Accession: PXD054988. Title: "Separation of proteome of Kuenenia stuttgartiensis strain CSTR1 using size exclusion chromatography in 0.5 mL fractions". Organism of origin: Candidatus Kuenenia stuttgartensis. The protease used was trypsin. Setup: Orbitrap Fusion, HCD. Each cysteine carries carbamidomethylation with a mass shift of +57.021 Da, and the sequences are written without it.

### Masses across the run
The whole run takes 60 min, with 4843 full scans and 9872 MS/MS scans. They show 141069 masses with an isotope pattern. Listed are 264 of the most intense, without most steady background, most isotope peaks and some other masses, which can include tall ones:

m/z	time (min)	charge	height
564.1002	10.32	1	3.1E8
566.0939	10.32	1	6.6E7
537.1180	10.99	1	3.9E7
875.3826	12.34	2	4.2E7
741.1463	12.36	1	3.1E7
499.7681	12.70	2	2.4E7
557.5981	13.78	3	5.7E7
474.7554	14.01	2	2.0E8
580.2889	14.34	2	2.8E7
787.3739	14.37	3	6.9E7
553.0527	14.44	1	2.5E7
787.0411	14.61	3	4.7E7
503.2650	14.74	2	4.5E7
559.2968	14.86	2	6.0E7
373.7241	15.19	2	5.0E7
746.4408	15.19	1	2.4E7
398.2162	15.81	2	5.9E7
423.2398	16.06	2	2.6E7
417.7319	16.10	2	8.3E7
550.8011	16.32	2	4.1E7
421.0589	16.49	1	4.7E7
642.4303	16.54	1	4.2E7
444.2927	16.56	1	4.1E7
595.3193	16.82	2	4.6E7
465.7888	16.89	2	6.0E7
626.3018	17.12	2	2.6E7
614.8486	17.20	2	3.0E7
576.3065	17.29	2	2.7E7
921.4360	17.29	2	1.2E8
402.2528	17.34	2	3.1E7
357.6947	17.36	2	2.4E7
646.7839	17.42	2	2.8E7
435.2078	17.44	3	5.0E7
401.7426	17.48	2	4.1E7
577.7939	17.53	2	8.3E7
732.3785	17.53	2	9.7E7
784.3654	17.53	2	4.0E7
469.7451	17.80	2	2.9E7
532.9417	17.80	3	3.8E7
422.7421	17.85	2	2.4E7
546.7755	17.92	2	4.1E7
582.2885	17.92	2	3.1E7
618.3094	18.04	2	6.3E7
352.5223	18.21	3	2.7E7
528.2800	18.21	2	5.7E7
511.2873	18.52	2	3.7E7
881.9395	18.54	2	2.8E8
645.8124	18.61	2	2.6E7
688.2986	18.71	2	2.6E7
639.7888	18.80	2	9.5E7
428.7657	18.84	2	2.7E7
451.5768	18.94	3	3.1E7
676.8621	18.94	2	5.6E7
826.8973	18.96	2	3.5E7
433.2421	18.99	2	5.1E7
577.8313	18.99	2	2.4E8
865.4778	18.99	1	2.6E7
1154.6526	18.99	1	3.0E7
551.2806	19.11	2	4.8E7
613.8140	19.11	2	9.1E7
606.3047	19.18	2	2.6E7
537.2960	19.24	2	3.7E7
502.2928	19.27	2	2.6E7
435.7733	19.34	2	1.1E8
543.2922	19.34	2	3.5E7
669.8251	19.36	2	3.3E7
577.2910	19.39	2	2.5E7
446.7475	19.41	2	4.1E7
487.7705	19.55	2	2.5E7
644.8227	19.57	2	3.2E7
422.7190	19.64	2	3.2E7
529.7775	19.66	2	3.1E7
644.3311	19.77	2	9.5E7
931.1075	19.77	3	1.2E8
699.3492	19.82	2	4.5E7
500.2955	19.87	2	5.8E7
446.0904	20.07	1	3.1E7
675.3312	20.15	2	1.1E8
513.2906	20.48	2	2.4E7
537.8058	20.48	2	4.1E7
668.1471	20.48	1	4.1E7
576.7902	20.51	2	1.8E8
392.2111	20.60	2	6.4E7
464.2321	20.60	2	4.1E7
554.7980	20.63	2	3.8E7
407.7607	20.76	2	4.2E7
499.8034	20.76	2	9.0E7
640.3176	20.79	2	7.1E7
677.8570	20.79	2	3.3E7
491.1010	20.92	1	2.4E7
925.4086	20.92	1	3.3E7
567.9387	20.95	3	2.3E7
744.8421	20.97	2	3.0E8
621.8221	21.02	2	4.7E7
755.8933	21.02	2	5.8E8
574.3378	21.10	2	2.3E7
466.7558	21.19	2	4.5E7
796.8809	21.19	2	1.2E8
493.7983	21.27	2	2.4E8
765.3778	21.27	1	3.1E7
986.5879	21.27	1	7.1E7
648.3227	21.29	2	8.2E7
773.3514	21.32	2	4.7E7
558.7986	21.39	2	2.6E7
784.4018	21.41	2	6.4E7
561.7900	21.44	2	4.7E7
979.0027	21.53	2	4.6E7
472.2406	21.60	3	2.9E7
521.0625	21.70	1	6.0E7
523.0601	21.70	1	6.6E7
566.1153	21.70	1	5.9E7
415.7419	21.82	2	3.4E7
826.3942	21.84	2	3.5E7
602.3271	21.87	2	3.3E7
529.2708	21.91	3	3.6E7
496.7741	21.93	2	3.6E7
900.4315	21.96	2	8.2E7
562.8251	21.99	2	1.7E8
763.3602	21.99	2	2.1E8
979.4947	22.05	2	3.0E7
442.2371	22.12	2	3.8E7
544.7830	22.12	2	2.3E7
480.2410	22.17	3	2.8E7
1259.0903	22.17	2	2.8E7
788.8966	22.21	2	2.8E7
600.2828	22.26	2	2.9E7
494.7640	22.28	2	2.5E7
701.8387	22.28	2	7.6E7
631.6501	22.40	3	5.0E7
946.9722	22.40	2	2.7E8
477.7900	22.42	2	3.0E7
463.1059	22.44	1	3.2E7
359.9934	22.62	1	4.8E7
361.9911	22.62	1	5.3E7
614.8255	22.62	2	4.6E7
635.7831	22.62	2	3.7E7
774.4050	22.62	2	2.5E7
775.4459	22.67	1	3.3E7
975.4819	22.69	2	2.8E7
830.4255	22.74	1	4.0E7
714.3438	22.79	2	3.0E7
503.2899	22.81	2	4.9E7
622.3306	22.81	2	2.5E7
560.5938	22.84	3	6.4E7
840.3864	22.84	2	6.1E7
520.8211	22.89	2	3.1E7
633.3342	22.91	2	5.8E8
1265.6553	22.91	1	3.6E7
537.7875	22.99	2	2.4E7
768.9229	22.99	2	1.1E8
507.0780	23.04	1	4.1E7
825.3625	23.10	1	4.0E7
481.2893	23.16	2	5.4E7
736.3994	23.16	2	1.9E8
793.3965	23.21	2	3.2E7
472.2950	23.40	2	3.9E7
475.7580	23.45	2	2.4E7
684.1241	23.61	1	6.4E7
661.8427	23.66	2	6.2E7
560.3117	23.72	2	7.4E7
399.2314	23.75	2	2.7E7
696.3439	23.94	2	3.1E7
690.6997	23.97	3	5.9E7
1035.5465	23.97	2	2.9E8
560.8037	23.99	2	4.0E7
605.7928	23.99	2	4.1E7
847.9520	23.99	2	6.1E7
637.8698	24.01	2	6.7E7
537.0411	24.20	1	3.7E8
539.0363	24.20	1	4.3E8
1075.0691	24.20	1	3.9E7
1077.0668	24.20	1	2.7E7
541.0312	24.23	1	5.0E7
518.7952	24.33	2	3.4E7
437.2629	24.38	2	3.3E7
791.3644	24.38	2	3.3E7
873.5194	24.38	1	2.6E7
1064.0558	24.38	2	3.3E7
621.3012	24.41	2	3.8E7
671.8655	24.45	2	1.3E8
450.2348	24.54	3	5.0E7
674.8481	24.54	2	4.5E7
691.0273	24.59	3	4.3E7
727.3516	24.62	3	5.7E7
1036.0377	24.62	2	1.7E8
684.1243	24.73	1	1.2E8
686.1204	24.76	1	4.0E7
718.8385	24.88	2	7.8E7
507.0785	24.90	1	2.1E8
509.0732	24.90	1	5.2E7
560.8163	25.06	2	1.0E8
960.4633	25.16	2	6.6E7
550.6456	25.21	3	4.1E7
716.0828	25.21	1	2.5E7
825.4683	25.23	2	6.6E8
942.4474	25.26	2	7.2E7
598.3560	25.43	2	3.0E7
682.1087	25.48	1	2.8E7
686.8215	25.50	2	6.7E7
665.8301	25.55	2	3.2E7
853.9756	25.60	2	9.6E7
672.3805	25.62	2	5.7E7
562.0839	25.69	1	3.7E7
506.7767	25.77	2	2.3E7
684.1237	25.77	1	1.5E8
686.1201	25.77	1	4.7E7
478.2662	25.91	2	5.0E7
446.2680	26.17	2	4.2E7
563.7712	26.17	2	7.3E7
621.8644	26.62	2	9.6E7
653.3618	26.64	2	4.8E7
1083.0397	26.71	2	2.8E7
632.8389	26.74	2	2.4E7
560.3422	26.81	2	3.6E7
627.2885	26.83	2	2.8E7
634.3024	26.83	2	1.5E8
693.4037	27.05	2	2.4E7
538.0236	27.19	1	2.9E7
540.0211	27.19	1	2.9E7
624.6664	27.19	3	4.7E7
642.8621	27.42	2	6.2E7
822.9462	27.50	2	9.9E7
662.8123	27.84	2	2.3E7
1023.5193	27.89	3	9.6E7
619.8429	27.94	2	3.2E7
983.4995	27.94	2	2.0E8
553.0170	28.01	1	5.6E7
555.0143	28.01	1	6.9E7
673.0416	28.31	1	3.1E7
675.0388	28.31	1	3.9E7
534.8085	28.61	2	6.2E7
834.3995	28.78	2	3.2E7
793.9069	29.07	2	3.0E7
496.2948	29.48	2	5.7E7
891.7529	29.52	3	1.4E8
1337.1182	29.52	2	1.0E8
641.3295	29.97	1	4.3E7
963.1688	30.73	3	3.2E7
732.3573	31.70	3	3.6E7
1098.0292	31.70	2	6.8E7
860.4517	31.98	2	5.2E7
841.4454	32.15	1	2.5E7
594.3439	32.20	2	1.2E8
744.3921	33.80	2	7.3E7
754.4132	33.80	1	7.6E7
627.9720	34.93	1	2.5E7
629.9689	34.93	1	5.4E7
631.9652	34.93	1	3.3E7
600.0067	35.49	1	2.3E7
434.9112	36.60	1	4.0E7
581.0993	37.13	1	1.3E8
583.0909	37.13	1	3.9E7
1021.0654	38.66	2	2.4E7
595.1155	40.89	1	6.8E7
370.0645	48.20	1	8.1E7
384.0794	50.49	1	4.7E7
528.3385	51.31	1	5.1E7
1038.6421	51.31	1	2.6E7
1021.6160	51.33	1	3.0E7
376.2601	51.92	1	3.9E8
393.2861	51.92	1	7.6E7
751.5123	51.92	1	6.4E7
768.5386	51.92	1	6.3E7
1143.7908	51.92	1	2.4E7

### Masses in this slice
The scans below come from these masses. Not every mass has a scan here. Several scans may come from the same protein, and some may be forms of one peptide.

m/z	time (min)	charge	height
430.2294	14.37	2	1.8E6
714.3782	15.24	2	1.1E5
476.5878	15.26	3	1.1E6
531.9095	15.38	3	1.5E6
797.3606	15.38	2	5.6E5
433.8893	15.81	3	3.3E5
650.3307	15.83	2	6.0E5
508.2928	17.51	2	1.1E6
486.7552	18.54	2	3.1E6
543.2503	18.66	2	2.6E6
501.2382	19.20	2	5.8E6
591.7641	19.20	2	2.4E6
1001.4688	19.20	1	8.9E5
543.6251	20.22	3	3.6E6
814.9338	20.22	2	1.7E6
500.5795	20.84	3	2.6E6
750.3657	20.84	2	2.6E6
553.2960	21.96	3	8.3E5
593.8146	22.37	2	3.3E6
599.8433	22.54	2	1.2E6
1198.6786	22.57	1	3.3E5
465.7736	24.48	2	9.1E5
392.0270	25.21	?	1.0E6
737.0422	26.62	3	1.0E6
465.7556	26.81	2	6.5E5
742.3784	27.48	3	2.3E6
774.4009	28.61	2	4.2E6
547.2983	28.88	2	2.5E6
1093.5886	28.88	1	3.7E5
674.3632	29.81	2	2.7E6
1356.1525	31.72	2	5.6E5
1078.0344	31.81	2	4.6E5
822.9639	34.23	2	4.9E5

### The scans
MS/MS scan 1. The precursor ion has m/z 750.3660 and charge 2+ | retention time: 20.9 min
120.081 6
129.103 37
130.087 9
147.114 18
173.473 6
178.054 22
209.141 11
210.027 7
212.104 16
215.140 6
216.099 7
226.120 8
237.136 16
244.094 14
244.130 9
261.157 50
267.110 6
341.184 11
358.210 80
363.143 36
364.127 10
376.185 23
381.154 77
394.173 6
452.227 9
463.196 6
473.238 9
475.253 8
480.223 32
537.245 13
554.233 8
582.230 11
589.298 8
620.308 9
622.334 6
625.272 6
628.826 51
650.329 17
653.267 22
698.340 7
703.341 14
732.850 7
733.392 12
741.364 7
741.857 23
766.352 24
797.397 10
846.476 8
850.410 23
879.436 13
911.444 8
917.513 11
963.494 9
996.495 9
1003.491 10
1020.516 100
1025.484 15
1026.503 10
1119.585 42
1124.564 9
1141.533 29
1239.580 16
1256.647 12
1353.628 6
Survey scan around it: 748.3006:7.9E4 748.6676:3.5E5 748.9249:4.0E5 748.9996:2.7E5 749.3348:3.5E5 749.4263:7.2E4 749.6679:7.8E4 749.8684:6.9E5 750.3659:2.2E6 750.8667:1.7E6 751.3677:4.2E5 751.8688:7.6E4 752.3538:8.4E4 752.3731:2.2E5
Marked peaks: 1020.516 (y9+), 381.154 (b3+), 628.826 (y11++), 261.157 (y2+), 1119.585 (y10+), 129.103 (y1-H2O+), 363.143 (b3-H2O+), 480.223 (b4+), 741.857 (p-NH3++), 850.410 (y7+), 376.185 (y3+), 147.114 (y1+), 650.329 (b6+), 1239.580 (b11+), 237.136 (HV internal), 1025.484 (b9+), 244.094 (b2+), 703.341 (y6+), 537.245 (b5+), 1256.647 (y11+), 209.141 (HV-CO internal), 364.127 (b3-NH3+), 797.397 (b7+), 1003.491 (y9-NH3+), 620.308 (y11-NH3++), 963.494 (y8+), 452.227 (a4+), 130.087 (y1-NH3+), 244.130 (y2-NH3+), 1124.564 (b10+), 911.444 (b8+), 475.253 (y4+), 589.298 (y5+), 741.364 (p-H2O++), 216.099 (a2+), 622.334 (a6+), 120.081 (Imm-F), 267.110 (EH internal), 1353.628 (b12+), 463.196 (b4-NH3+)
Peptide matches:
1) NEHVGLFNNVDNK: very strong
From: Exported protein (KsCSTR_07840, Q1PZG0, Kuenenia stuttgartiensis)

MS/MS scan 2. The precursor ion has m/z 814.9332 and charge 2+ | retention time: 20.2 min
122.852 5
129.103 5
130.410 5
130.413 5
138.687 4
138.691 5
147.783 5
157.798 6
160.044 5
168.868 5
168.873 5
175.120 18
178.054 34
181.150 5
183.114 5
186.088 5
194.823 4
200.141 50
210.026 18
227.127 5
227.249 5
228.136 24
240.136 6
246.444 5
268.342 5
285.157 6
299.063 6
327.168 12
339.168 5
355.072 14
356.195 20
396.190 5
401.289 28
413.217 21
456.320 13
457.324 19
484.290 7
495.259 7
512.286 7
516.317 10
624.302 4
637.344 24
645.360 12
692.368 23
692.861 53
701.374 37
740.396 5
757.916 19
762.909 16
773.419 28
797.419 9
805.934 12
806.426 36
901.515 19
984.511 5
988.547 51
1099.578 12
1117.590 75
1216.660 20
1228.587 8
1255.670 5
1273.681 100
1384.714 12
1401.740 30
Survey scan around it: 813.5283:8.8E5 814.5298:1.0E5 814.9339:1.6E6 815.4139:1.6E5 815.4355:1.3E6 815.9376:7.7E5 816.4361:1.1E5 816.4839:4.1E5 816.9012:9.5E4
Marked peaks: 1273.681 (y11+), 1117.590 (y9+), 692.861 (y12-NH3++), 988.547 (y8+), 200.141 (a2+), 701.374 (y12++), 806.426 (p-NH3++), 1401.740 (y12+), 401.289 (y3+), 773.419 (y6+), 228.136 (b2+), 637.344 (y11++), 692.368 (y12-H2O++), 413.217 (b4+), 356.195 (b3+), 1216.660 (y10+), 901.515 (y7+), 757.916 (y13++), 175.120 (y1+), 1384.714 (y12-NH3+), 645.360 (y5+), 1099.578 (y9-H2O+), 805.934 (p-H2O++), 516.317 (y4+), 1228.587 (b11+), 495.259 (b5-NH3+), 484.290 (a5+), 512.286 (b5+), 285.157 (QGV internal), 1255.670 (y11-H2O+), 186.088 (QG internal), 396.190 (b4-NH3+), 984.511 (b9+), 339.168 (b3-NH3+), 624.302 (b6-NH3+)
Peptide matches:
1) NLQGVESKQEDLIR: very strong
From: Cache domain-containing protein (kuste3052, Q1Q1D0, Kuenenia stuttgartiensis)

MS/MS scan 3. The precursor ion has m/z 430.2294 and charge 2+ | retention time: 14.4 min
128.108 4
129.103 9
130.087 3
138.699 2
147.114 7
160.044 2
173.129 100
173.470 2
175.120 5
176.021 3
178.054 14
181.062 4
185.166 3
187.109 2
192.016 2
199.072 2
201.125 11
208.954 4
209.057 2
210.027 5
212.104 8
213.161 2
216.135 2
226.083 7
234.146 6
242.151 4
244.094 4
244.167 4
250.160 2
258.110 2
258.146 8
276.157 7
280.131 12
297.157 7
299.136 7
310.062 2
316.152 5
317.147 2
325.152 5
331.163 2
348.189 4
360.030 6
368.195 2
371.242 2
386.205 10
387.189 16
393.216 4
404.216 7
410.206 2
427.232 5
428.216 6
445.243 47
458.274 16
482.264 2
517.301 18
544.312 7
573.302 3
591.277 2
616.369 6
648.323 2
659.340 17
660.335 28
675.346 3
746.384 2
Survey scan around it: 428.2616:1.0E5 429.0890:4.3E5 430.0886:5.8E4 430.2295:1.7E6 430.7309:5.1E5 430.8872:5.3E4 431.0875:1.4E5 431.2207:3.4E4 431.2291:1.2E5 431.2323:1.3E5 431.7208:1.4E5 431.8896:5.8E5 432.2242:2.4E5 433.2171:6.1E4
Marked peaks: 173.129 (a2+), 445.243 (y4+), 659.340 (y6+), 201.125 (b2+), 129.103 (y1-H2O+), 212.104 (PN internal), 544.312 (y5+), 147.114 (y1+), 299.136 (PNS internal), 234.146 (y2+), 428.216 (y4-NH3+), 316.152 (b3+), 427.232 (y4-H2O+), 348.189 (y3+), 130.087 (y1-NH3+), 331.163 (y3-NH3+), 216.135 (y2-H2O+)
Peptide matches:
1) SIDVPNSK: very strong
From: Exported protein (KsCSTR_07840, Q1PZG0, Kuenenia stuttgartiensis)

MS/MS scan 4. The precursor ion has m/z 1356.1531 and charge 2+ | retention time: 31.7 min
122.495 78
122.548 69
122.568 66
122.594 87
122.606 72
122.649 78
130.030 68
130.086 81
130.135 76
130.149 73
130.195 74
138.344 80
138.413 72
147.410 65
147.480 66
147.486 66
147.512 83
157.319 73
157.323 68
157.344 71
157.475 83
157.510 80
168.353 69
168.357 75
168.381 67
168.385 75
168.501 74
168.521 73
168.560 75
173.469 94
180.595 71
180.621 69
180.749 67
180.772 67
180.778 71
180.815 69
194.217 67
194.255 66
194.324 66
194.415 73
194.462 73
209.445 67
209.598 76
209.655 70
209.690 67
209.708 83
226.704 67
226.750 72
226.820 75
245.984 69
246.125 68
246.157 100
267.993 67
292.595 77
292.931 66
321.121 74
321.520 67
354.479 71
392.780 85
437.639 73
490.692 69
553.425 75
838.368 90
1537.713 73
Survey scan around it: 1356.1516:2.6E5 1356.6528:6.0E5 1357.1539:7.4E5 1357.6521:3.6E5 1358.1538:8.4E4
Marked peaks: 246.157 (y2+), 838.368 (y8+), 1537.713 (y15+)
Peptide matches:
1) VVEPGTDVLTYGVAQCIAGTDGFDAR: weak
From: Cache domain-containing protein (kuste3052, Q1Q1D0, Kuenenia stuttgartiensis), if the peptide is right

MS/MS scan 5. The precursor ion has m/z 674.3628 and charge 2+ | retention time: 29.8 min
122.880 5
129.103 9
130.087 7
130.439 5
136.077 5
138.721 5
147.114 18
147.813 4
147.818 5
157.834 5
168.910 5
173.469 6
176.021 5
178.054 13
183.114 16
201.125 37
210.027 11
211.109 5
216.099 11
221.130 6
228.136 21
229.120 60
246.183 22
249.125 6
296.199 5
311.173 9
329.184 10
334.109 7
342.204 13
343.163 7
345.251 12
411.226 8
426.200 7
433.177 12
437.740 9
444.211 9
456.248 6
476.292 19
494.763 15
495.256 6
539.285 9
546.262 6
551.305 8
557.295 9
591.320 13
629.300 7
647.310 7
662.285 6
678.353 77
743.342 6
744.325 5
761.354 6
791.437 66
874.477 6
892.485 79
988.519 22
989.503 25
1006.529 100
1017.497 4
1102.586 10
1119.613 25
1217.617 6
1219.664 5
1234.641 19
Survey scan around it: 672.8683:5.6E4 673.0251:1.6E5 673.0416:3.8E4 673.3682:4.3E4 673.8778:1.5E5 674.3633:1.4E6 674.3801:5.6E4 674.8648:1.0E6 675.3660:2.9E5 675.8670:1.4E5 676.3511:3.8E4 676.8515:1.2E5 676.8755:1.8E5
Marked peaks: 1006.529 (y9+), 892.485 (y8+), 678.353 (y6+), 791.437 (y7+), 229.120 (b2+), 201.125 (a2+), 989.503 (y9-NH3+), 1119.613 (y10+), 246.183 (y2+), 988.519 (y9-H2O+), 228.136 (IN internal), 476.292 (y4+), 1234.641 (y11+), 147.114 (y1+), 494.763 (y9-H2O++), 591.320 (y5+), 342.204 (b3+), 433.177 (SDMV internal), 345.251 (y3+), 216.099 (NT internal), 1102.586 (y10-NH3+), 329.184 (INT internal), 311.173 (INT-H2O internal), 444.211 (DINT internal), 557.295 (b5+), 129.103 (y1-H2O+), 437.740 (y8-H2O++), 539.285 (b5-H2O+), 551.305 (y10-H2O++), 343.163 (DIN internal), 130.087 (y1-NH3+), 334.109 (SDM internal), 874.477 (y8-H2O+), 456.248 (b4+), 1217.617 (y11-NH3+), 495.256 (y9-NH3++), 211.109 (b2-H2O+)
Peptide matches:
1) LDINTLSDMVVK: very strong
From: Cache domain-containing protein (kuste3052, Q1Q1D0, Kuenenia stuttgartiensis)

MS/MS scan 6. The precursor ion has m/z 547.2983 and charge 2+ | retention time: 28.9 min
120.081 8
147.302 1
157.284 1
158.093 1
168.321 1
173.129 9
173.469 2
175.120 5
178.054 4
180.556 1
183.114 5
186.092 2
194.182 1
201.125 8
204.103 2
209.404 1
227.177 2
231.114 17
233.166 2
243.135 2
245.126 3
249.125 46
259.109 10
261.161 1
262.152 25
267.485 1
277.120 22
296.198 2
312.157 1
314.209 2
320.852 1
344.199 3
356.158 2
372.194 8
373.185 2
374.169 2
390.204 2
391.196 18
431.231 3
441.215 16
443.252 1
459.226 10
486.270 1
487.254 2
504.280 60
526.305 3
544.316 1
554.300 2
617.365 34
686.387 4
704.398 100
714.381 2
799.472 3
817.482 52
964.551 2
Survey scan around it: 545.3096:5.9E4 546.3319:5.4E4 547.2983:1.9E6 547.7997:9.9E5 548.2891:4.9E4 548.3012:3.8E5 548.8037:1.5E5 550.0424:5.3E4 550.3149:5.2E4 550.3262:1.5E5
Marked peaks: 704.398 (y6+), 504.280 (y4+), 817.482 (y7+), 249.125 (a2+), 617.365 (y5+), 262.152 (y2+), 277.120 (b2+), 391.196 (y3+), 459.226 (b4-H2O+), 259.109 (b2-H2O+), 173.129 (LS-CO internal), 372.194 (b3-H2O+), 201.125 (LS internal), 120.081 (Imm-F), 175.120 (y1+), 183.114 (LS-H2O internal), 686.387 (y6-H2O+), 245.126 (y2-NH3+), 799.472 (y7-H2O+), 233.166 (FL-CO internal), 487.254 (y4-NH3+), 296.198 (LSI-H2O internal), 390.204 (b3+), 314.209 (LSI internal), 964.551 (y8+), 243.135 (LE internal), 373.185 (y3-H2O+), 227.177 (IL internal), 374.169 (y3-NH3+), 158.093 (y1-NH3+), 486.270 (y4-H2O+), 443.252 (SILE internal), 261.161 (FL internal)
Peptide matches:
1) EFLSILESR: very strong
From: Aspartate-semialdehyde dehydrogenase (asd, Q1Q2L9, Kuenenia stuttgartiensis)

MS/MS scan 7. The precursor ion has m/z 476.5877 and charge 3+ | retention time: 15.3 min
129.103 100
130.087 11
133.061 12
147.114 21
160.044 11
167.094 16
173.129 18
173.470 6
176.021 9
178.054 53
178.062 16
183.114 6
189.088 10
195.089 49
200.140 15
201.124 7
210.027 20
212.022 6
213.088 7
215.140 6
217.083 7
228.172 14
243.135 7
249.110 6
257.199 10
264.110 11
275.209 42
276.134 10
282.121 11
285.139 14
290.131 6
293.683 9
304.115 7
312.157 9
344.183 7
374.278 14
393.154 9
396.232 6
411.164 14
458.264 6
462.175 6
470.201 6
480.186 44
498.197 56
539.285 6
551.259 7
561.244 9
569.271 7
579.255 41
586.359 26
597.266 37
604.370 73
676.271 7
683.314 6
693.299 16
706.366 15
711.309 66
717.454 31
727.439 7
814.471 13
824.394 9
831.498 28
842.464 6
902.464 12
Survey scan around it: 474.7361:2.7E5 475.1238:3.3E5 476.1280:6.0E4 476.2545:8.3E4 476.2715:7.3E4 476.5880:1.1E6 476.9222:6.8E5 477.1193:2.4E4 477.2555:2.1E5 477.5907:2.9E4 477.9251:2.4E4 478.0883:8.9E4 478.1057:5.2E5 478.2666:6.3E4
Marked peaks: 129.103 (y1-H2O+), 604.370 (y5+), 711.309 (b7+), 498.197 (b5+), 195.089 (b2+), 480.186 (b5-H2O+), 275.209 (y2+), 579.255 (b6-H2O+), 597.266 (b6+), 717.454 (y6+), 831.498 (y7+), 586.359 (y5-H2O+), 147.114 (y1+), 173.129 (TV-CO internal), 167.094 (a2+), 693.299 (b7-H2O+), 228.172 (VK internal), 411.164 (b4+), 374.278 (y3+), 814.471 (y7-NH3+), 282.121 (b3+), 130.087 (y1-NH3+), 264.110 (b3-H2O+), 257.199 (y2-H2O+), 189.088 (SE-CO internal), 293.683 (y5-H2O++), 393.154 (b4-H2O+), 824.394 (b8+), 569.271 (a6+), 201.124 (TV internal), 243.135 (IE internal), 217.083 (SE internal), 344.183 (IET internal), 304.115 (SES internal), 183.114 (TV-H2O internal), 215.140 (IE-CO internal), 470.201 (a5+), 290.131 (b6-H2O++), 683.314 (a7+), 458.264 (ETVK internal)
Peptide matches:
1) GHSESVNIETVKK: very strong
From: Aspartate-semialdehyde dehydrogenase (asd, Q1Q2L9, Kuenenia stuttgartiensis)

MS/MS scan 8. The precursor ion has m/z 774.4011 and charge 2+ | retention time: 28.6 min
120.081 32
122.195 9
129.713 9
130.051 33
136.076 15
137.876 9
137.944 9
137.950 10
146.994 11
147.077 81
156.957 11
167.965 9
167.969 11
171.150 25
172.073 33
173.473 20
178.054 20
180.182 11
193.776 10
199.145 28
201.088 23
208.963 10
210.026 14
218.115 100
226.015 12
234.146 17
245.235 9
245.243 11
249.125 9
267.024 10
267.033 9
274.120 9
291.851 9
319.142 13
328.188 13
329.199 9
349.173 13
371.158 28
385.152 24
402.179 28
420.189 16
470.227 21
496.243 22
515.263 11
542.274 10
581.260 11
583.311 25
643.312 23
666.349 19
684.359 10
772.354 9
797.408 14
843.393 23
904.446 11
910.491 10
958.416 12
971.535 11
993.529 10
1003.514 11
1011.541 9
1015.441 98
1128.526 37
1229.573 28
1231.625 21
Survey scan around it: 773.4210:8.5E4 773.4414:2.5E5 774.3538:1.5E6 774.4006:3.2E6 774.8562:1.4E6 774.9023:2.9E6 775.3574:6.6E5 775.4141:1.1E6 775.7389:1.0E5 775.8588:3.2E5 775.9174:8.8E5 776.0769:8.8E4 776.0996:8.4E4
Marked peaks: 218.115 (y2+), 147.077 (y1+), 130.051 (y1-NH3+), 371.158 (PGTD internal), 199.145 (b2+), 583.311 (b6+), 171.150 (a2+), 201.088 (y2-NH3+), 1231.625 (b12+), 470.227 (PGTDV internal), 136.076 (Imm-Y), 797.408 (b8+), 328.188 (b3+), 910.491 (b9+), 993.529 (b10-H2O+), 1011.541 (b10+)
Peptide matches:
1) VVEPGTDVLTYGVAQ: very strong
From: Cache domain-containing protein (kuste3052, Q1Q1D0, Kuenenia stuttgartiensis)

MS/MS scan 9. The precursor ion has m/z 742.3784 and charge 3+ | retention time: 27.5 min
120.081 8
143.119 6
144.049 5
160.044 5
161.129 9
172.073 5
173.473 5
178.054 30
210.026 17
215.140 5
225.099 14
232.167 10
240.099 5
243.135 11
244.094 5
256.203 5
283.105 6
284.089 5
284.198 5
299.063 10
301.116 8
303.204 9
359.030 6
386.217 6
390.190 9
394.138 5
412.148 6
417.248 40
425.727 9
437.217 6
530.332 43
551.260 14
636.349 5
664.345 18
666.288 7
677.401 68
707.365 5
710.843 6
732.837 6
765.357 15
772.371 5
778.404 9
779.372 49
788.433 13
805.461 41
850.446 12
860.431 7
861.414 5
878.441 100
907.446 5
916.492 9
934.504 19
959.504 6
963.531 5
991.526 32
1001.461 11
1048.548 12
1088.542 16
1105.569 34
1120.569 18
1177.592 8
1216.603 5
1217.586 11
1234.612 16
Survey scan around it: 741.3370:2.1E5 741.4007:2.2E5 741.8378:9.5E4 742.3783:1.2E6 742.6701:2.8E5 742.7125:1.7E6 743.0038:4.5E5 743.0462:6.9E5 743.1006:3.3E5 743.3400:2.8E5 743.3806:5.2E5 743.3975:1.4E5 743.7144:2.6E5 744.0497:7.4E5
Marked peaks: none made
Peptide matches: unassigned

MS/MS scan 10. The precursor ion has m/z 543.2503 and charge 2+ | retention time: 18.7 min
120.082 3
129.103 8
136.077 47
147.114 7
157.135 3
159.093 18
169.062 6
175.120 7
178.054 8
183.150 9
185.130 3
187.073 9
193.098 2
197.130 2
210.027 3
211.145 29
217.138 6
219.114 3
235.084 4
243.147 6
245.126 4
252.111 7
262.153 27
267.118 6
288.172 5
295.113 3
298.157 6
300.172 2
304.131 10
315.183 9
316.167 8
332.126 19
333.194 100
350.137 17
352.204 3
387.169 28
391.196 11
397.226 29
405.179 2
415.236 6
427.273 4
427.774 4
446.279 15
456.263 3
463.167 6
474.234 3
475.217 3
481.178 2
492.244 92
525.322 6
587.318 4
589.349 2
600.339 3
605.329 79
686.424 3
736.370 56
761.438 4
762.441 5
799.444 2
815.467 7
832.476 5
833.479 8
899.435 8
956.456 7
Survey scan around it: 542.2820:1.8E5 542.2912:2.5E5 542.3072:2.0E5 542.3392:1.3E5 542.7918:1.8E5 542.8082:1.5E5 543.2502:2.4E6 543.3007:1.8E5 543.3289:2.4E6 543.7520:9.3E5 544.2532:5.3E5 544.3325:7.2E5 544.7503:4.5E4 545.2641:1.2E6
Marked peaks: 492.244 (y4+), 605.329 (y5+), 736.370 (y6+), 136.077 (Imm-Y), 262.153 (y2+), 332.126 (b3-H2O+), 350.137 (b3+), 391.196 (y3+), 187.073 (b2+), 899.435 (y7+), 175.120 (y1+), 956.456 (y8+), 463.167 (b4-H2O+), 169.062 (b2-H2O+), 267.118 (YM-CO internal), 245.126 (y2-NH3+), 587.318 (y5-H2O+), 295.113 (YM internal), 474.234 (y4-H2O+), 475.217 (y4-NH3+), 481.178 (b4+)
Peptide matches:
1) EGYMITESR: very strong
From: Cache domain-containing protein (kuste3052, Q1Q1D0, Kuenenia stuttgartiensis)

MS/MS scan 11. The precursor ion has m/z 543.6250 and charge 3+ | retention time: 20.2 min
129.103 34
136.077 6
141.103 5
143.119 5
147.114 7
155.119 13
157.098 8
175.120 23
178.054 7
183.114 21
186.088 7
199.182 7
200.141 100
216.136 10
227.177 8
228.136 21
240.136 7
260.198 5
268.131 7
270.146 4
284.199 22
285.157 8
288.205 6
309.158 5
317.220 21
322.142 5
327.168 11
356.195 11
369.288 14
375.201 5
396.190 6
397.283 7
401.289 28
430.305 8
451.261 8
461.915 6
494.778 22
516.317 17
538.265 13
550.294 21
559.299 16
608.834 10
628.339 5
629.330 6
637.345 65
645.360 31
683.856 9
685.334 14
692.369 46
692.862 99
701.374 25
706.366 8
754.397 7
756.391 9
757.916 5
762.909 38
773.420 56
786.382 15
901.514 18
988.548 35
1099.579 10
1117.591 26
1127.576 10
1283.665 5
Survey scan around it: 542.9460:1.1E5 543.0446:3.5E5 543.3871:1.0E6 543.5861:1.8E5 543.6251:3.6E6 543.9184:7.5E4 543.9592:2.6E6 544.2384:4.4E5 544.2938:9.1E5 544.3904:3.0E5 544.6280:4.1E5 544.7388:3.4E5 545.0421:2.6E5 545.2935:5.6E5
Same neutral mass as scan 2, in a different charge state and at about the same time. Shared peaks include that scan's y5+, y6+, y7+, y8+, y9+, y11++, y12++ and y13++.
Marked peaks: 200.141 (a2+), 692.862 (y12-NH3++), 637.345 (y11++), 773.420 (y6+), 692.369 (y12-H2O++), 988.548 (y8+), 129.103 (GV-CO internal), 645.360 (y5+), 401.289 (y3+), 1117.591 (y9+), 701.374 (y12++), 175.120 (y1+), 494.778 (y8++), 228.136 (b2+), 550.294 (y9-H2O++), 901.514 (y7+), 516.317 (y4+), 559.299 (y9++), 356.195 (b3+), 216.136 (SK internal), 1099.579 (y9-H2O+), 608.834 (y10++), 756.391 (y6-NH3+), 227.177 (LI internal), 157.098 (GV internal), 285.157 (QGV internal), 451.261 (y7++), 199.182 (LI-CO internal), 186.088 (QG internal), 288.205 (y2+), 396.190 (b4-NH3+), 757.916 (y13++), 628.339 (y5-NH3+)
Peptide matches:
1) NLQGVESKQEDLIR: very strong
From: Cache domain-containing protein (kuste3052, Q1Q1D0, Kuenenia stuttgartiensis)

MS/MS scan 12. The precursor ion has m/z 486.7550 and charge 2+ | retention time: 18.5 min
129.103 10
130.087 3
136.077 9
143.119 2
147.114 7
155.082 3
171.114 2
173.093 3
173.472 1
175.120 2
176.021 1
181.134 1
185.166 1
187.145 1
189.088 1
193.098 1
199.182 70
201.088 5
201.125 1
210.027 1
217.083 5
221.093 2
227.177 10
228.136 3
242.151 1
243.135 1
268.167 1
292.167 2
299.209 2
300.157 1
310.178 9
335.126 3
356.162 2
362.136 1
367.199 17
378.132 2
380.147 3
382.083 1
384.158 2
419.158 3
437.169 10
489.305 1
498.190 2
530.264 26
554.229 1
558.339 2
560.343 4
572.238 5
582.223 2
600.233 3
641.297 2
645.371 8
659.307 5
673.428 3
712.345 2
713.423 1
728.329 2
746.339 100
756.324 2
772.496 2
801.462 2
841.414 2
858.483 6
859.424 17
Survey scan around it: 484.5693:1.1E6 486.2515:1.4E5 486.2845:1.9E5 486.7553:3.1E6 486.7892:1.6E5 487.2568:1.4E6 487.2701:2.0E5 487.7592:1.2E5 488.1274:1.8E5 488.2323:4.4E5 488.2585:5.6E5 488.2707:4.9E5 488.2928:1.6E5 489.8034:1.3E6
Marked peaks: 746.339 (y6+), 199.182 (a2+), 530.264 (y4+), 859.424 (y7+), 367.199 (y3+), 437.169 (SEYG internal), 227.177 (b2+), 129.103 (y1-H2O+), 136.077 (Imm-Y), 310.178 (y2+), 147.114 (y1+), 217.083 (SE internal), 659.307 (y5+), 380.147 (SEY internal), 130.087 (y1-NH3+), 728.329 (y6-H2O+), 841.414 (y7-H2O+), 641.297 (y5-H2O+), 292.167 (y2-H2O+), 221.093 (YG internal), 384.158 (YGY internal), 189.088 (SE-CO internal), 193.098 (YG-CO internal), 362.136 (SEY-H2O internal), 201.125 (IS internal)
Peptide matches:
1) LISEYGYK: very strong
From: Cache domain-containing protein (kuste3052, Q1Q1D0, Kuenenia stuttgartiensis)

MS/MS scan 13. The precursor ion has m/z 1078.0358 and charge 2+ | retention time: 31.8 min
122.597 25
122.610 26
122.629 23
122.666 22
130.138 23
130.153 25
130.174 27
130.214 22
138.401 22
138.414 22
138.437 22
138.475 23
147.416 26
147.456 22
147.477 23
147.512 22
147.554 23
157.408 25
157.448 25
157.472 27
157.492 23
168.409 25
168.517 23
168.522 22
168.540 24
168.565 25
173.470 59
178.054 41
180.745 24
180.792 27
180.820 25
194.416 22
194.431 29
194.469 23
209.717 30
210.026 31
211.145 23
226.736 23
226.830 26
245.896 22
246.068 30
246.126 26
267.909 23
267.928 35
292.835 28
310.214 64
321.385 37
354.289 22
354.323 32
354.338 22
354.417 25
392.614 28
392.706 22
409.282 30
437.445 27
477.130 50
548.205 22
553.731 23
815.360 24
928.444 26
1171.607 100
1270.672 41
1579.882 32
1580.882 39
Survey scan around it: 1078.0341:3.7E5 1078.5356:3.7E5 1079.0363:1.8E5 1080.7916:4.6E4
Marked peaks: 1171.607 (y10+), 477.130 (b4+), 1270.672 (y11+), 1580.882 (y14+ iso1), 1579.882 (y14+)
Peptide matches:
1) MDDDVPLVVPEVNPYDIPK: weak
From: Aspartate-semialdehyde dehydrogenase (asd, Q1Q2L9, Kuenenia stuttgartiensis), if the peptide is right

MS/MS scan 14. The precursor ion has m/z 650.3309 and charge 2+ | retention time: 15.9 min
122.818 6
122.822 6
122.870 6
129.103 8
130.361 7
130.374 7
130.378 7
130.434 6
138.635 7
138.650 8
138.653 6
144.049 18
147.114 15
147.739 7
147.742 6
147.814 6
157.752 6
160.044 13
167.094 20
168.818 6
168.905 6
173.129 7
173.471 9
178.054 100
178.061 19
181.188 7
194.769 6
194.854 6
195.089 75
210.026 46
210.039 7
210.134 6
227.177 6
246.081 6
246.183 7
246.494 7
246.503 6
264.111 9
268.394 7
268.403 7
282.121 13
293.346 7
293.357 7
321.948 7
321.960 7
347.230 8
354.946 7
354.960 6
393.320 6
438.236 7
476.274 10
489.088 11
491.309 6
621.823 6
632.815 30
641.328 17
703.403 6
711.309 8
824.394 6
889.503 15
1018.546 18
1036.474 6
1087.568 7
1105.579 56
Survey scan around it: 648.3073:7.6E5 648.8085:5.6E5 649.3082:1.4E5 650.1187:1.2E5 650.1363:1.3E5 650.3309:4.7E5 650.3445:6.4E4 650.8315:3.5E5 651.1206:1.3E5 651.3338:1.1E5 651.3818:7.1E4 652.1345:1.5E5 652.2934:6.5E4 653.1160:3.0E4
Compared with scan 7, this peptide measures about 128.09 Da lighter. The peaks in common include that scan's b2+, b3+, b7+, b8+ and y1+. Shifted by that mass: scan 7's y3+ to 246.183 (y2+ here), y5+ to 476.274 (y4+ here), y7+ to 703.403 (y6+ here).
Marked peaks: 195.089 (b2+), 1105.579 (y10+), 167.094 (a2+), 1018.546 (y9+), 641.328 (p-H2O++), 889.503 (y8+), 147.114 (y1+), 282.121 (b3+), 476.274 (y4+), 264.111 (b3-H2O+), 711.309 (b7+), 347.230 (y3+), 129.103 (y1-H2O+), 1087.568 (y10-H2O+), 246.183 (y2+), 621.823 (y11++), 1036.474 (b10-H2O+), 703.403 (y6+), 824.394 (b8+)
Peptide matches:
1) GHSESVNIETVK: very strong
From: Aspartate-semialdehyde dehydrogenase (asd, Q1Q2L9, Kuenenia stuttgartiensis)

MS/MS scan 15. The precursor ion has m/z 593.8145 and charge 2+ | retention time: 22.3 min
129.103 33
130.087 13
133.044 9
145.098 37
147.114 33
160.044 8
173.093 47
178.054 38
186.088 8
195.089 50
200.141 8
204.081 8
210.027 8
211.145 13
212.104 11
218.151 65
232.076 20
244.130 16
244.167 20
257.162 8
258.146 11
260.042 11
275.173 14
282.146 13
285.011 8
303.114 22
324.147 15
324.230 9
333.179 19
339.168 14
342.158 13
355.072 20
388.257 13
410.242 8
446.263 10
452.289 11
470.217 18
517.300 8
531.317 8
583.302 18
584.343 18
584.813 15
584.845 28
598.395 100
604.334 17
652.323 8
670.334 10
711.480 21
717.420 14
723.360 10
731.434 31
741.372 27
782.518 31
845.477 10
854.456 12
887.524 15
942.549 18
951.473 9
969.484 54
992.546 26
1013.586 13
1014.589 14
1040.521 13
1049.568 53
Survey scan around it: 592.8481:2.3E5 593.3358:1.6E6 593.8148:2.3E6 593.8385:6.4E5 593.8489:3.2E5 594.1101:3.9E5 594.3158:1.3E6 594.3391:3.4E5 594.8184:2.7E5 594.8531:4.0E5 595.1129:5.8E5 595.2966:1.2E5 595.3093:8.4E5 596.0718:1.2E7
Marked peaks: 218.151 (y2+), 969.484 (b9+), 1049.568 (y10+), 195.089 (b2+), 129.103 (y1-H2O+), 147.114 (y1+), 741.372 (b7+), 992.546 (y9+), 333.179 (y3+), 583.302 (b5+), 470.217 (b4+), 604.334 (y6+), 584.813 (p-H2O++), 324.147 (b3-H2O+), 717.420 (y7+), 342.158 (b3+), 130.087 (y1-NH3+), 1040.521 (b10+), 854.456 (b8+), 446.263 (y4+), 723.360 (b7-H2O+), 845.477 (y8+), 670.334 (b6+), 951.473 (b9-H2O+), 517.300 (y5+), 652.323 (b6-H2O+), 200.141 (y2-H2O+)
Peptide matches:
1) HGFQLSALDAK: very strong
From: Exported protein (KsCSTR_07840, Q1PZG0, Kuenenia stuttgartiensis)
Likely interfering peptide: TAACAIPLIQK [z=2] - 173.093 (b2+), 244.130 (b3+), 275.173 (y2+), 388.257 (y3+), 598.395 (y5+), 711.480 (y6+), 782.518 (y7+), 942.549 (y8+), 1013.586 (y9+)

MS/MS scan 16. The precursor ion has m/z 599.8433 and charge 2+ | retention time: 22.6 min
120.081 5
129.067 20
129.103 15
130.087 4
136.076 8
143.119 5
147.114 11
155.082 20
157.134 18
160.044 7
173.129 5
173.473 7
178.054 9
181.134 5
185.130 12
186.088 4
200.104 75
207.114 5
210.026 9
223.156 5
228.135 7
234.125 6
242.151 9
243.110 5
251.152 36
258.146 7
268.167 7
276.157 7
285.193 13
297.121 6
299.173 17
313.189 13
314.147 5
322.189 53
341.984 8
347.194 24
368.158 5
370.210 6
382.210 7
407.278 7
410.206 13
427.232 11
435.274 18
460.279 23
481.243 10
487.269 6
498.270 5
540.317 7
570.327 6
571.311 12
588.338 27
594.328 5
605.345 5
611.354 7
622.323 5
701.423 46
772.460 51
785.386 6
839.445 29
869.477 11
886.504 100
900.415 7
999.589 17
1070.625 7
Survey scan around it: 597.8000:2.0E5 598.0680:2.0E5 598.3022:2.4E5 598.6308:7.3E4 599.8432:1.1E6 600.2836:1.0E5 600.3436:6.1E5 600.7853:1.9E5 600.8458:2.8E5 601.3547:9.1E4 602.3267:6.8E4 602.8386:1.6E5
Marked peaks: 886.504 (y8+), 200.104 (b3+), 772.460 (y7+), 701.423 (y6+), 588.338 (y5+), 347.194 (y3+), 460.279 (y4+), 129.067 (b2+), 157.134 (AL-CO internal), 999.589 (y9+), 299.173 (ALN internal), 129.103 (y1-H2O+), 285.193 (a4+), 410.206 (b5-NH3+), 313.189 (b4+), 571.311 (y5-NH3+), 185.130 (AL internal), 147.114 (y1+), 427.232 (b5+), 869.477 (y8-NH3+), 481.243 (b6-NH3+), 242.151 (IQ internal), 228.135 (LN internal), 276.157 (y2+), 1070.625 (y10+), 258.146 (y2-H2O+), 611.354 (b7+), 370.210 (AALN internal), 570.327 (y5-H2O+), 498.270 (b6+), 594.328 (b7-NH3+), 130.087 (y1-NH3+), 186.088 (NA internal)
Peptide matches:
1) GAALNAIQIAEK: very strong
From: Aspartate-semialdehyde dehydrogenase (asd, Q1Q2L9, Kuenenia stuttgartiensis)

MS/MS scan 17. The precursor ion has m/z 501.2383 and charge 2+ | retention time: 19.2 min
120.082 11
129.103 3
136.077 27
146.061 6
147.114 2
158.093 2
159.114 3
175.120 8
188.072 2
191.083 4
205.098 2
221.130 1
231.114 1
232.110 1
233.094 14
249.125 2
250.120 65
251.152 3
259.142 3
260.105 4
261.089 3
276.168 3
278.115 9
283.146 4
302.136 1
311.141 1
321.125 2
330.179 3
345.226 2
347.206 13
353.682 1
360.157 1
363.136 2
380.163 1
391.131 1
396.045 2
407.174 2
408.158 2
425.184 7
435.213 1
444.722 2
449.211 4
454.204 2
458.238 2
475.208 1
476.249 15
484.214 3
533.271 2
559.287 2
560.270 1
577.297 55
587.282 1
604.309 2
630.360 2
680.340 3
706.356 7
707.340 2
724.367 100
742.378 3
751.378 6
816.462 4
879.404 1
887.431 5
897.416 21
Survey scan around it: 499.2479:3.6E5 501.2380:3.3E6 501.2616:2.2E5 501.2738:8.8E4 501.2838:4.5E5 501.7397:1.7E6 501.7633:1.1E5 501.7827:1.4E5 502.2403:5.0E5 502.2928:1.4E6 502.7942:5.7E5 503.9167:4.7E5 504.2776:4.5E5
Marked peaks: 724.367 (y6+), 250.120 (a2+), 577.297 (y5+), 136.077 (Imm-Y), 476.249 (y4+), 347.206 (y3+), 120.082 (Imm-F), 278.115 (b2+), 175.120 (y1+), 425.184 (b3+), 706.356 (y6-H2O+), 887.431 (y7+), 283.146 (YF-CO internal), 260.105 (b2-H2O+), 261.089 (b2-NH3+), 259.142 (y2-NH3+), 276.168 (y2+), 330.179 (y3-NH3+), 559.287 (y5-H2O+), 249.125 (FT internal), 707.340 (y6-NH3+), 158.093 (y1-NH3+), 408.158 (b3-NH3+), 407.174 (b3-H2O+), 458.238 (y4-H2O+), 221.130 (FT-CO internal), 353.682 (y6-H2O++), 311.141 (YF internal), 435.213 (y7-H2O++), 302.136 (TEA internal), 560.270 (y5-NH3+), 231.114 (FT-H2O internal)
Peptide matches:
1) NYFTEATR: very strong
From: Cache domain-containing protein (kuste3052, Q1Q1D0, Kuenenia stuttgartiensis)

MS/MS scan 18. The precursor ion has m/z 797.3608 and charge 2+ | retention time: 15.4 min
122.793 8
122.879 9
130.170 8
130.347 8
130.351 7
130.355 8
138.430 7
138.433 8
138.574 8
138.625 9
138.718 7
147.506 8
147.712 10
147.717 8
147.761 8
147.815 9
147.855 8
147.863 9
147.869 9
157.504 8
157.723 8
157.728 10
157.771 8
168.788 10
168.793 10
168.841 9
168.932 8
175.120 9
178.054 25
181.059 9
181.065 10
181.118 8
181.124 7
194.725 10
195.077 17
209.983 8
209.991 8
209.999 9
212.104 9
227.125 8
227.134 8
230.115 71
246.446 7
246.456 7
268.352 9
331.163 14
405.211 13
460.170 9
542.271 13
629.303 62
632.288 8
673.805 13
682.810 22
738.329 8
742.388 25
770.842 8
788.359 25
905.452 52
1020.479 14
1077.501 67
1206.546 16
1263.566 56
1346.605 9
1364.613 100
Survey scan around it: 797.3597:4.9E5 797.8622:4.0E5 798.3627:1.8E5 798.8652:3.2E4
Marked peaks: 1364.613 (y12+), 230.115 (b2+), 1077.501 (y9+), 629.303 (y5+), 1263.566 (y11+), 905.452 (y7+), 788.359 (p-H2O++), 742.388 (y6+), 682.810 (y12++), 1206.546 (y10+), 1020.479 (y8+), 331.163 (b3+), 673.805 (y12-H2O++), 542.271 (y4+), 405.211 (y3+), 212.104 (b2-H2O+), 1346.605 (y12-H2O+), 175.120 (y1+), 738.329 (y13-NH3++), 632.288 (y11++)
Peptide matches:
1) TQTGEGDYISHTER: very strong
From: Exported protein (KsCSTR_07840, Q1PZG0, Kuenenia stuttgartiensis)

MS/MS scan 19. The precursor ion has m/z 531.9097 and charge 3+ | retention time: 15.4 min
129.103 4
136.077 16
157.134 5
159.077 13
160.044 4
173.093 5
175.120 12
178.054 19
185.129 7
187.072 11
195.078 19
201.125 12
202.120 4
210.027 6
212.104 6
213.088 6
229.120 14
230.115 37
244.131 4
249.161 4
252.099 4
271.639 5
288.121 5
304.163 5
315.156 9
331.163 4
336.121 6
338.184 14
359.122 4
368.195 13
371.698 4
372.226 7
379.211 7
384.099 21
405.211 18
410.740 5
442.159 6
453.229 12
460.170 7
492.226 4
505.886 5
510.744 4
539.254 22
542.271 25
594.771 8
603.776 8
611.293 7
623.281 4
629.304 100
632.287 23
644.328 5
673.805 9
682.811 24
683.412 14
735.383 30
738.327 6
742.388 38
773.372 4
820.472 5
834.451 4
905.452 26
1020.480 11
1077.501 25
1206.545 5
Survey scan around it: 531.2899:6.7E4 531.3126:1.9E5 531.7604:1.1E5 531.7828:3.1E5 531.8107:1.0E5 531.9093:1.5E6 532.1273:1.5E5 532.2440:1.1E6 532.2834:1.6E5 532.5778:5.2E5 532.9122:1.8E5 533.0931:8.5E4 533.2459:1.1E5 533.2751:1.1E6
The same neutral mass as scan 18, in a different charge state and at about the same time. Shared peaks include scan 18's y5+, y6+, y7+, y8+, y9+, y10+, y11++ and y12++.
Marked peaks: 629.304 (y5+), 742.388 (y6+), 230.115 (b2+), 905.452 (y7+), 1077.501 (y9+), 542.271 (y4+), 682.811 (y12++), 632.287 (y11++), 539.254 (y9++), 405.211 (y3+), 136.077 (Imm-Y), 338.184 (ISH internal), 159.077 (TG internal), 175.120 (y1+), 201.125 (IS internal), 453.229 (y7++), 187.072 (GE internal), 1020.480 (y8+), 315.156 (y5++), 673.805 (y12-H2O++), 594.771 (y10-H2O++), 603.776 (y10++), 611.293 (y5-H2O+), 212.104 (b2-H2O+), 738.327 (y13-NH3++), 213.088 (b2-NH3+), 336.121 (GDY internal), 288.121 (TGE internal), 271.639 (y4++), 1206.545 (y10+), 304.163 (y2+), 359.122 (GEGD internal), 623.281 (y11-H2O++), 202.120 (a2+), 331.163 (b3+), 510.744 (y8++), 371.698 (y6++)
Peptide matches:
1) TQTGEGDYISHTER: very strong
From: Exported protein (KsCSTR_07840, Q1PZG0, Kuenenia stuttgartiensis)

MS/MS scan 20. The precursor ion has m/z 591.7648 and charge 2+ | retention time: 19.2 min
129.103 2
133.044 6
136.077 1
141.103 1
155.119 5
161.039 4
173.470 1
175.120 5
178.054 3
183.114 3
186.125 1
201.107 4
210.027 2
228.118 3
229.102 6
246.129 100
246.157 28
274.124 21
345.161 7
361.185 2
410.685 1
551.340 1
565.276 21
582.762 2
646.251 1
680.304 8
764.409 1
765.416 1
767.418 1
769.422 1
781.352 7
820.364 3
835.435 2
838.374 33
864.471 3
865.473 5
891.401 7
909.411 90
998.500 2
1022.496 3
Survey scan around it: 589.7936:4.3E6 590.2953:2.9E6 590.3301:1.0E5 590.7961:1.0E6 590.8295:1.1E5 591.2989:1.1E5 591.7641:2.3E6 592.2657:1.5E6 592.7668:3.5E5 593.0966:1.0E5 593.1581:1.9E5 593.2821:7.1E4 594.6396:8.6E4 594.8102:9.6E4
Marked peaks: 246.129 (a2+), 909.411 (y9+), 838.374 (y8+), 246.157 (y2+), 565.276 (y5+), 274.124 (b2+), 680.304 (y6+), 345.161 (b3+), 781.352 (y7+), 891.401 (y9-H2O+), 133.044 (a1+), 175.120 (y1+), 1022.496 (y10+), 820.364 (y8-H2O+), 582.762 (p-H2O++), 361.185 (y3+), 410.685 (y8-H2O++)
Peptide matches:
1) CIAGTDGFDAR: very strong
From: Cache domain-containing protein (kuste3052, Q1Q1D0, Kuenenia stuttgartiensis)

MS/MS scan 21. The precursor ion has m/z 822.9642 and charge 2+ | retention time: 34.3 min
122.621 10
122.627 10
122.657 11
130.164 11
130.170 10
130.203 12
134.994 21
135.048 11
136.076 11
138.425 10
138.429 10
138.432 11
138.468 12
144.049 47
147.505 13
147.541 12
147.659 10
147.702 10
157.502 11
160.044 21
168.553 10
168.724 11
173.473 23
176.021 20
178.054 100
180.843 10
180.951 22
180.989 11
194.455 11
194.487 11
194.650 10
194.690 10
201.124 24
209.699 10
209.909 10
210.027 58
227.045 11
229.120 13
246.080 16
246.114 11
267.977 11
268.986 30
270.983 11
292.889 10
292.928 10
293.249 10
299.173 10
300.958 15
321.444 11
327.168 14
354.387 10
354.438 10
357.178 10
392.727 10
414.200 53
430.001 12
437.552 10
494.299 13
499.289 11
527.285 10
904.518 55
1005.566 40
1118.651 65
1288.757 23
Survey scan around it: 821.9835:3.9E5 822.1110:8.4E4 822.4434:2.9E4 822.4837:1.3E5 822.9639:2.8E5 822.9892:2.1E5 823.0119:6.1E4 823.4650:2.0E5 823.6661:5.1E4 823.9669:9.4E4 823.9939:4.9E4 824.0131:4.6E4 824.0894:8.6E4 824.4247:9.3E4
Marked peaks: 1118.651 (y10+), 904.518 (y8+), 414.200 (b4+), 1005.566 (y9+), 201.124 (a2+), 1288.757 (y12+), 229.120 (b2+), 494.299 (y4+), 499.289 (a5+), 299.173 (LQG internal), 527.285 (b5+), 357.178 (b3+)
Peptide matches:
1) DLQGILTPAEITVFK: very strong
From: Large ribosomal subunit protein uL11 (rplK, Q1Q132, Kuenenia stuttgartiensis)

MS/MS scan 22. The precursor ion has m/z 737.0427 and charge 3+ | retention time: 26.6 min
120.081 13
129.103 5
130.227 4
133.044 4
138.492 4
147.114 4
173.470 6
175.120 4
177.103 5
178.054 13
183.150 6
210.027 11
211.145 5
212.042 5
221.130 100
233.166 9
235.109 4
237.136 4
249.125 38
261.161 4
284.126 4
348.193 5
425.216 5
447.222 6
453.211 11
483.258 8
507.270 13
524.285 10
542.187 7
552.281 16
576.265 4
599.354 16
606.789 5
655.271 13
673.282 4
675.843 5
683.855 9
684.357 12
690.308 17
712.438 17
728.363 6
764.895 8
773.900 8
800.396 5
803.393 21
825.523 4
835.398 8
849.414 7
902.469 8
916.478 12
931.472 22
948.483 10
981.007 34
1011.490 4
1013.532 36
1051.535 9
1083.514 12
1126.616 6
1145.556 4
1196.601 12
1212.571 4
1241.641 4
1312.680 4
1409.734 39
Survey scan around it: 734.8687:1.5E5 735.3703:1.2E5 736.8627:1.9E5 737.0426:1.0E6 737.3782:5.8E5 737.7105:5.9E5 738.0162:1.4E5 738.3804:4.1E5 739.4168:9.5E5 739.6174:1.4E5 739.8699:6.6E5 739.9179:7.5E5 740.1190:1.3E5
Marked peaks: 221.130 (a2+), 1409.734 (y13+), 249.125 (b2+), 1013.532 (y9+), 981.007 (y18++), 931.472 (y17++), 803.393 (y7+), 690.308 (y6+), 120.081 (Imm-F), 507.270 (y9++), 916.478 (y8+), 1083.514 (b10+), 1196.601 (b11+), 453.211 (SEVH internal), 773.900 (y14++), 764.895 (y14-H2O++), 183.150 (IP-CO internal), 447.222 (y4+), 1126.616 (y10+), 348.193 (b3+), 800.396 (b7+), 129.103 (y1-H2O+), 211.145 (IP internal), 1241.641 (y11+), 576.265 (y5+), 673.282 (y6-NH3+), 147.114 (y1+), 1312.680 (y12+), 284.126 (PAD internal), 237.136 (VH internal)
Peptide matches:
1) TFVSEVHPADIPLINENGEK: very strong
From: Cache domain-containing protein (kuste3052, Q1Q1D0, Kuenenia stuttgartiensis)

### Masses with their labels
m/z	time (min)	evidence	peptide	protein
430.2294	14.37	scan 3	SIDVPNSK	Exported protein (Q1PZG0)
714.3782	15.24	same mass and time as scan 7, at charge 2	GHSESVNIETVKK	asd
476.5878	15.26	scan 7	GHSESVNIETVKK	asd
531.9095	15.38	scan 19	TQTGEGDYISHTER	Exported protein (Q1PZG0)
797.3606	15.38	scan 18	TQTGEGDYISHTER	Exported protein (Q1PZG0)
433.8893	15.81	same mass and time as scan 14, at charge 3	GHSESVNIETVK	asd
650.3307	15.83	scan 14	GHSESVNIETVK	asd
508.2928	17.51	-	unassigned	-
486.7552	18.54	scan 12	LISEYGYK	Cache domain-containing protein (Q1Q1D0)
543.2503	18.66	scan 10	EGYMITESR	Cache domain-containing protein (Q1Q1D0)
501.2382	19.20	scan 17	NYFTEATR	Cache domain-containing protein (Q1Q1D0)
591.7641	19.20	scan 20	CIAGTDGFDAR	Cache domain-containing protein (Q1Q1D0)
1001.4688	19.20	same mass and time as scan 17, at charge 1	NYFTEATR	Cache domain-containing protein (Q1Q1D0)
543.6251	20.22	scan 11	NLQGVESKQEDLIR	Cache domain-containing protein (Q1Q1D0)
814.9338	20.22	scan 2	NLQGVESKQEDLIR	Cache domain-containing protein (Q1Q1D0)
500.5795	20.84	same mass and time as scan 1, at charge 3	NEHVGLFNNVDNK	Exported protein (Q1PZG0)
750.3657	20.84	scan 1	NEHVGLFNNVDNK	Exported protein (Q1PZG0)
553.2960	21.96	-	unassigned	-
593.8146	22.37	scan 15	HGFQLSALDAK	Exported protein (Q1PZG0)
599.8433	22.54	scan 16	GAALNAIQIAEK	asd
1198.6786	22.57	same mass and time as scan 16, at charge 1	GAALNAIQIAEK	asd
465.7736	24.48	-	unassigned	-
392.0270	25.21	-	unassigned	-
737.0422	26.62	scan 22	TFVSEVHPADIPLINENGEK	Cache domain-containing protein (Q1Q1D0)
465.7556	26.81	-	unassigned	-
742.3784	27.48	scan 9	unassigned	-
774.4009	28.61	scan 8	VVEPGTDVLTYGVAQ	Cache domain-containing protein (Q1Q1D0)
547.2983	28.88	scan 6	EFLSILESR	asd
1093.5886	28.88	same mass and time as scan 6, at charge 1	EFLSILESR	asd
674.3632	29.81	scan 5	LDINTLSDMVVK	Cache domain-containing protein (Q1Q1D0)
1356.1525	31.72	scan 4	VVEPGTDVLTYGVAQCIAGTDGFDAR (uncertain)	Cache domain-containing protein (Q1Q1D0), if the peptide is right
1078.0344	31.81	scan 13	MDDDVPLVVPEVNPYDIPK (uncertain)	asd, if the peptide is right
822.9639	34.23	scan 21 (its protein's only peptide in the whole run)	DLQGILTPAEITVFK	rplK (rests on one peptide)

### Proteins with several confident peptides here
- Scans 1, 3, 15, 18 and 19: 4 peptides of Exported protein (KsCSTR_07840, Q1PZG0, Kuenenia stuttgartiensis). These scans cover residues 93-130 and 193-200 of its 293 residues.
- Scans 2, 5, 8, 10, 11, 12, 17, 20 and 22: 8 peptides of Cache domain-containing protein (kuste3052, Q1Q1D0, Kuenenia stuttgartiensis). These scans cover residues 47-60, 102-109, 137-144, 147-166, 194-205, 220-228 and 249-274 of its 352 residues. Scan 4 may belong here too.
- Scans 6, 7, 14 and 16: 4 peptides of Aspartate-semialdehyde dehydrogenase (asd, Q1Q2L9, Kuenenia stuttgartiensis). These scans cover residues 28-36, 255-267 and 333-344 of its 346 residues. Scan 13 may belong here too.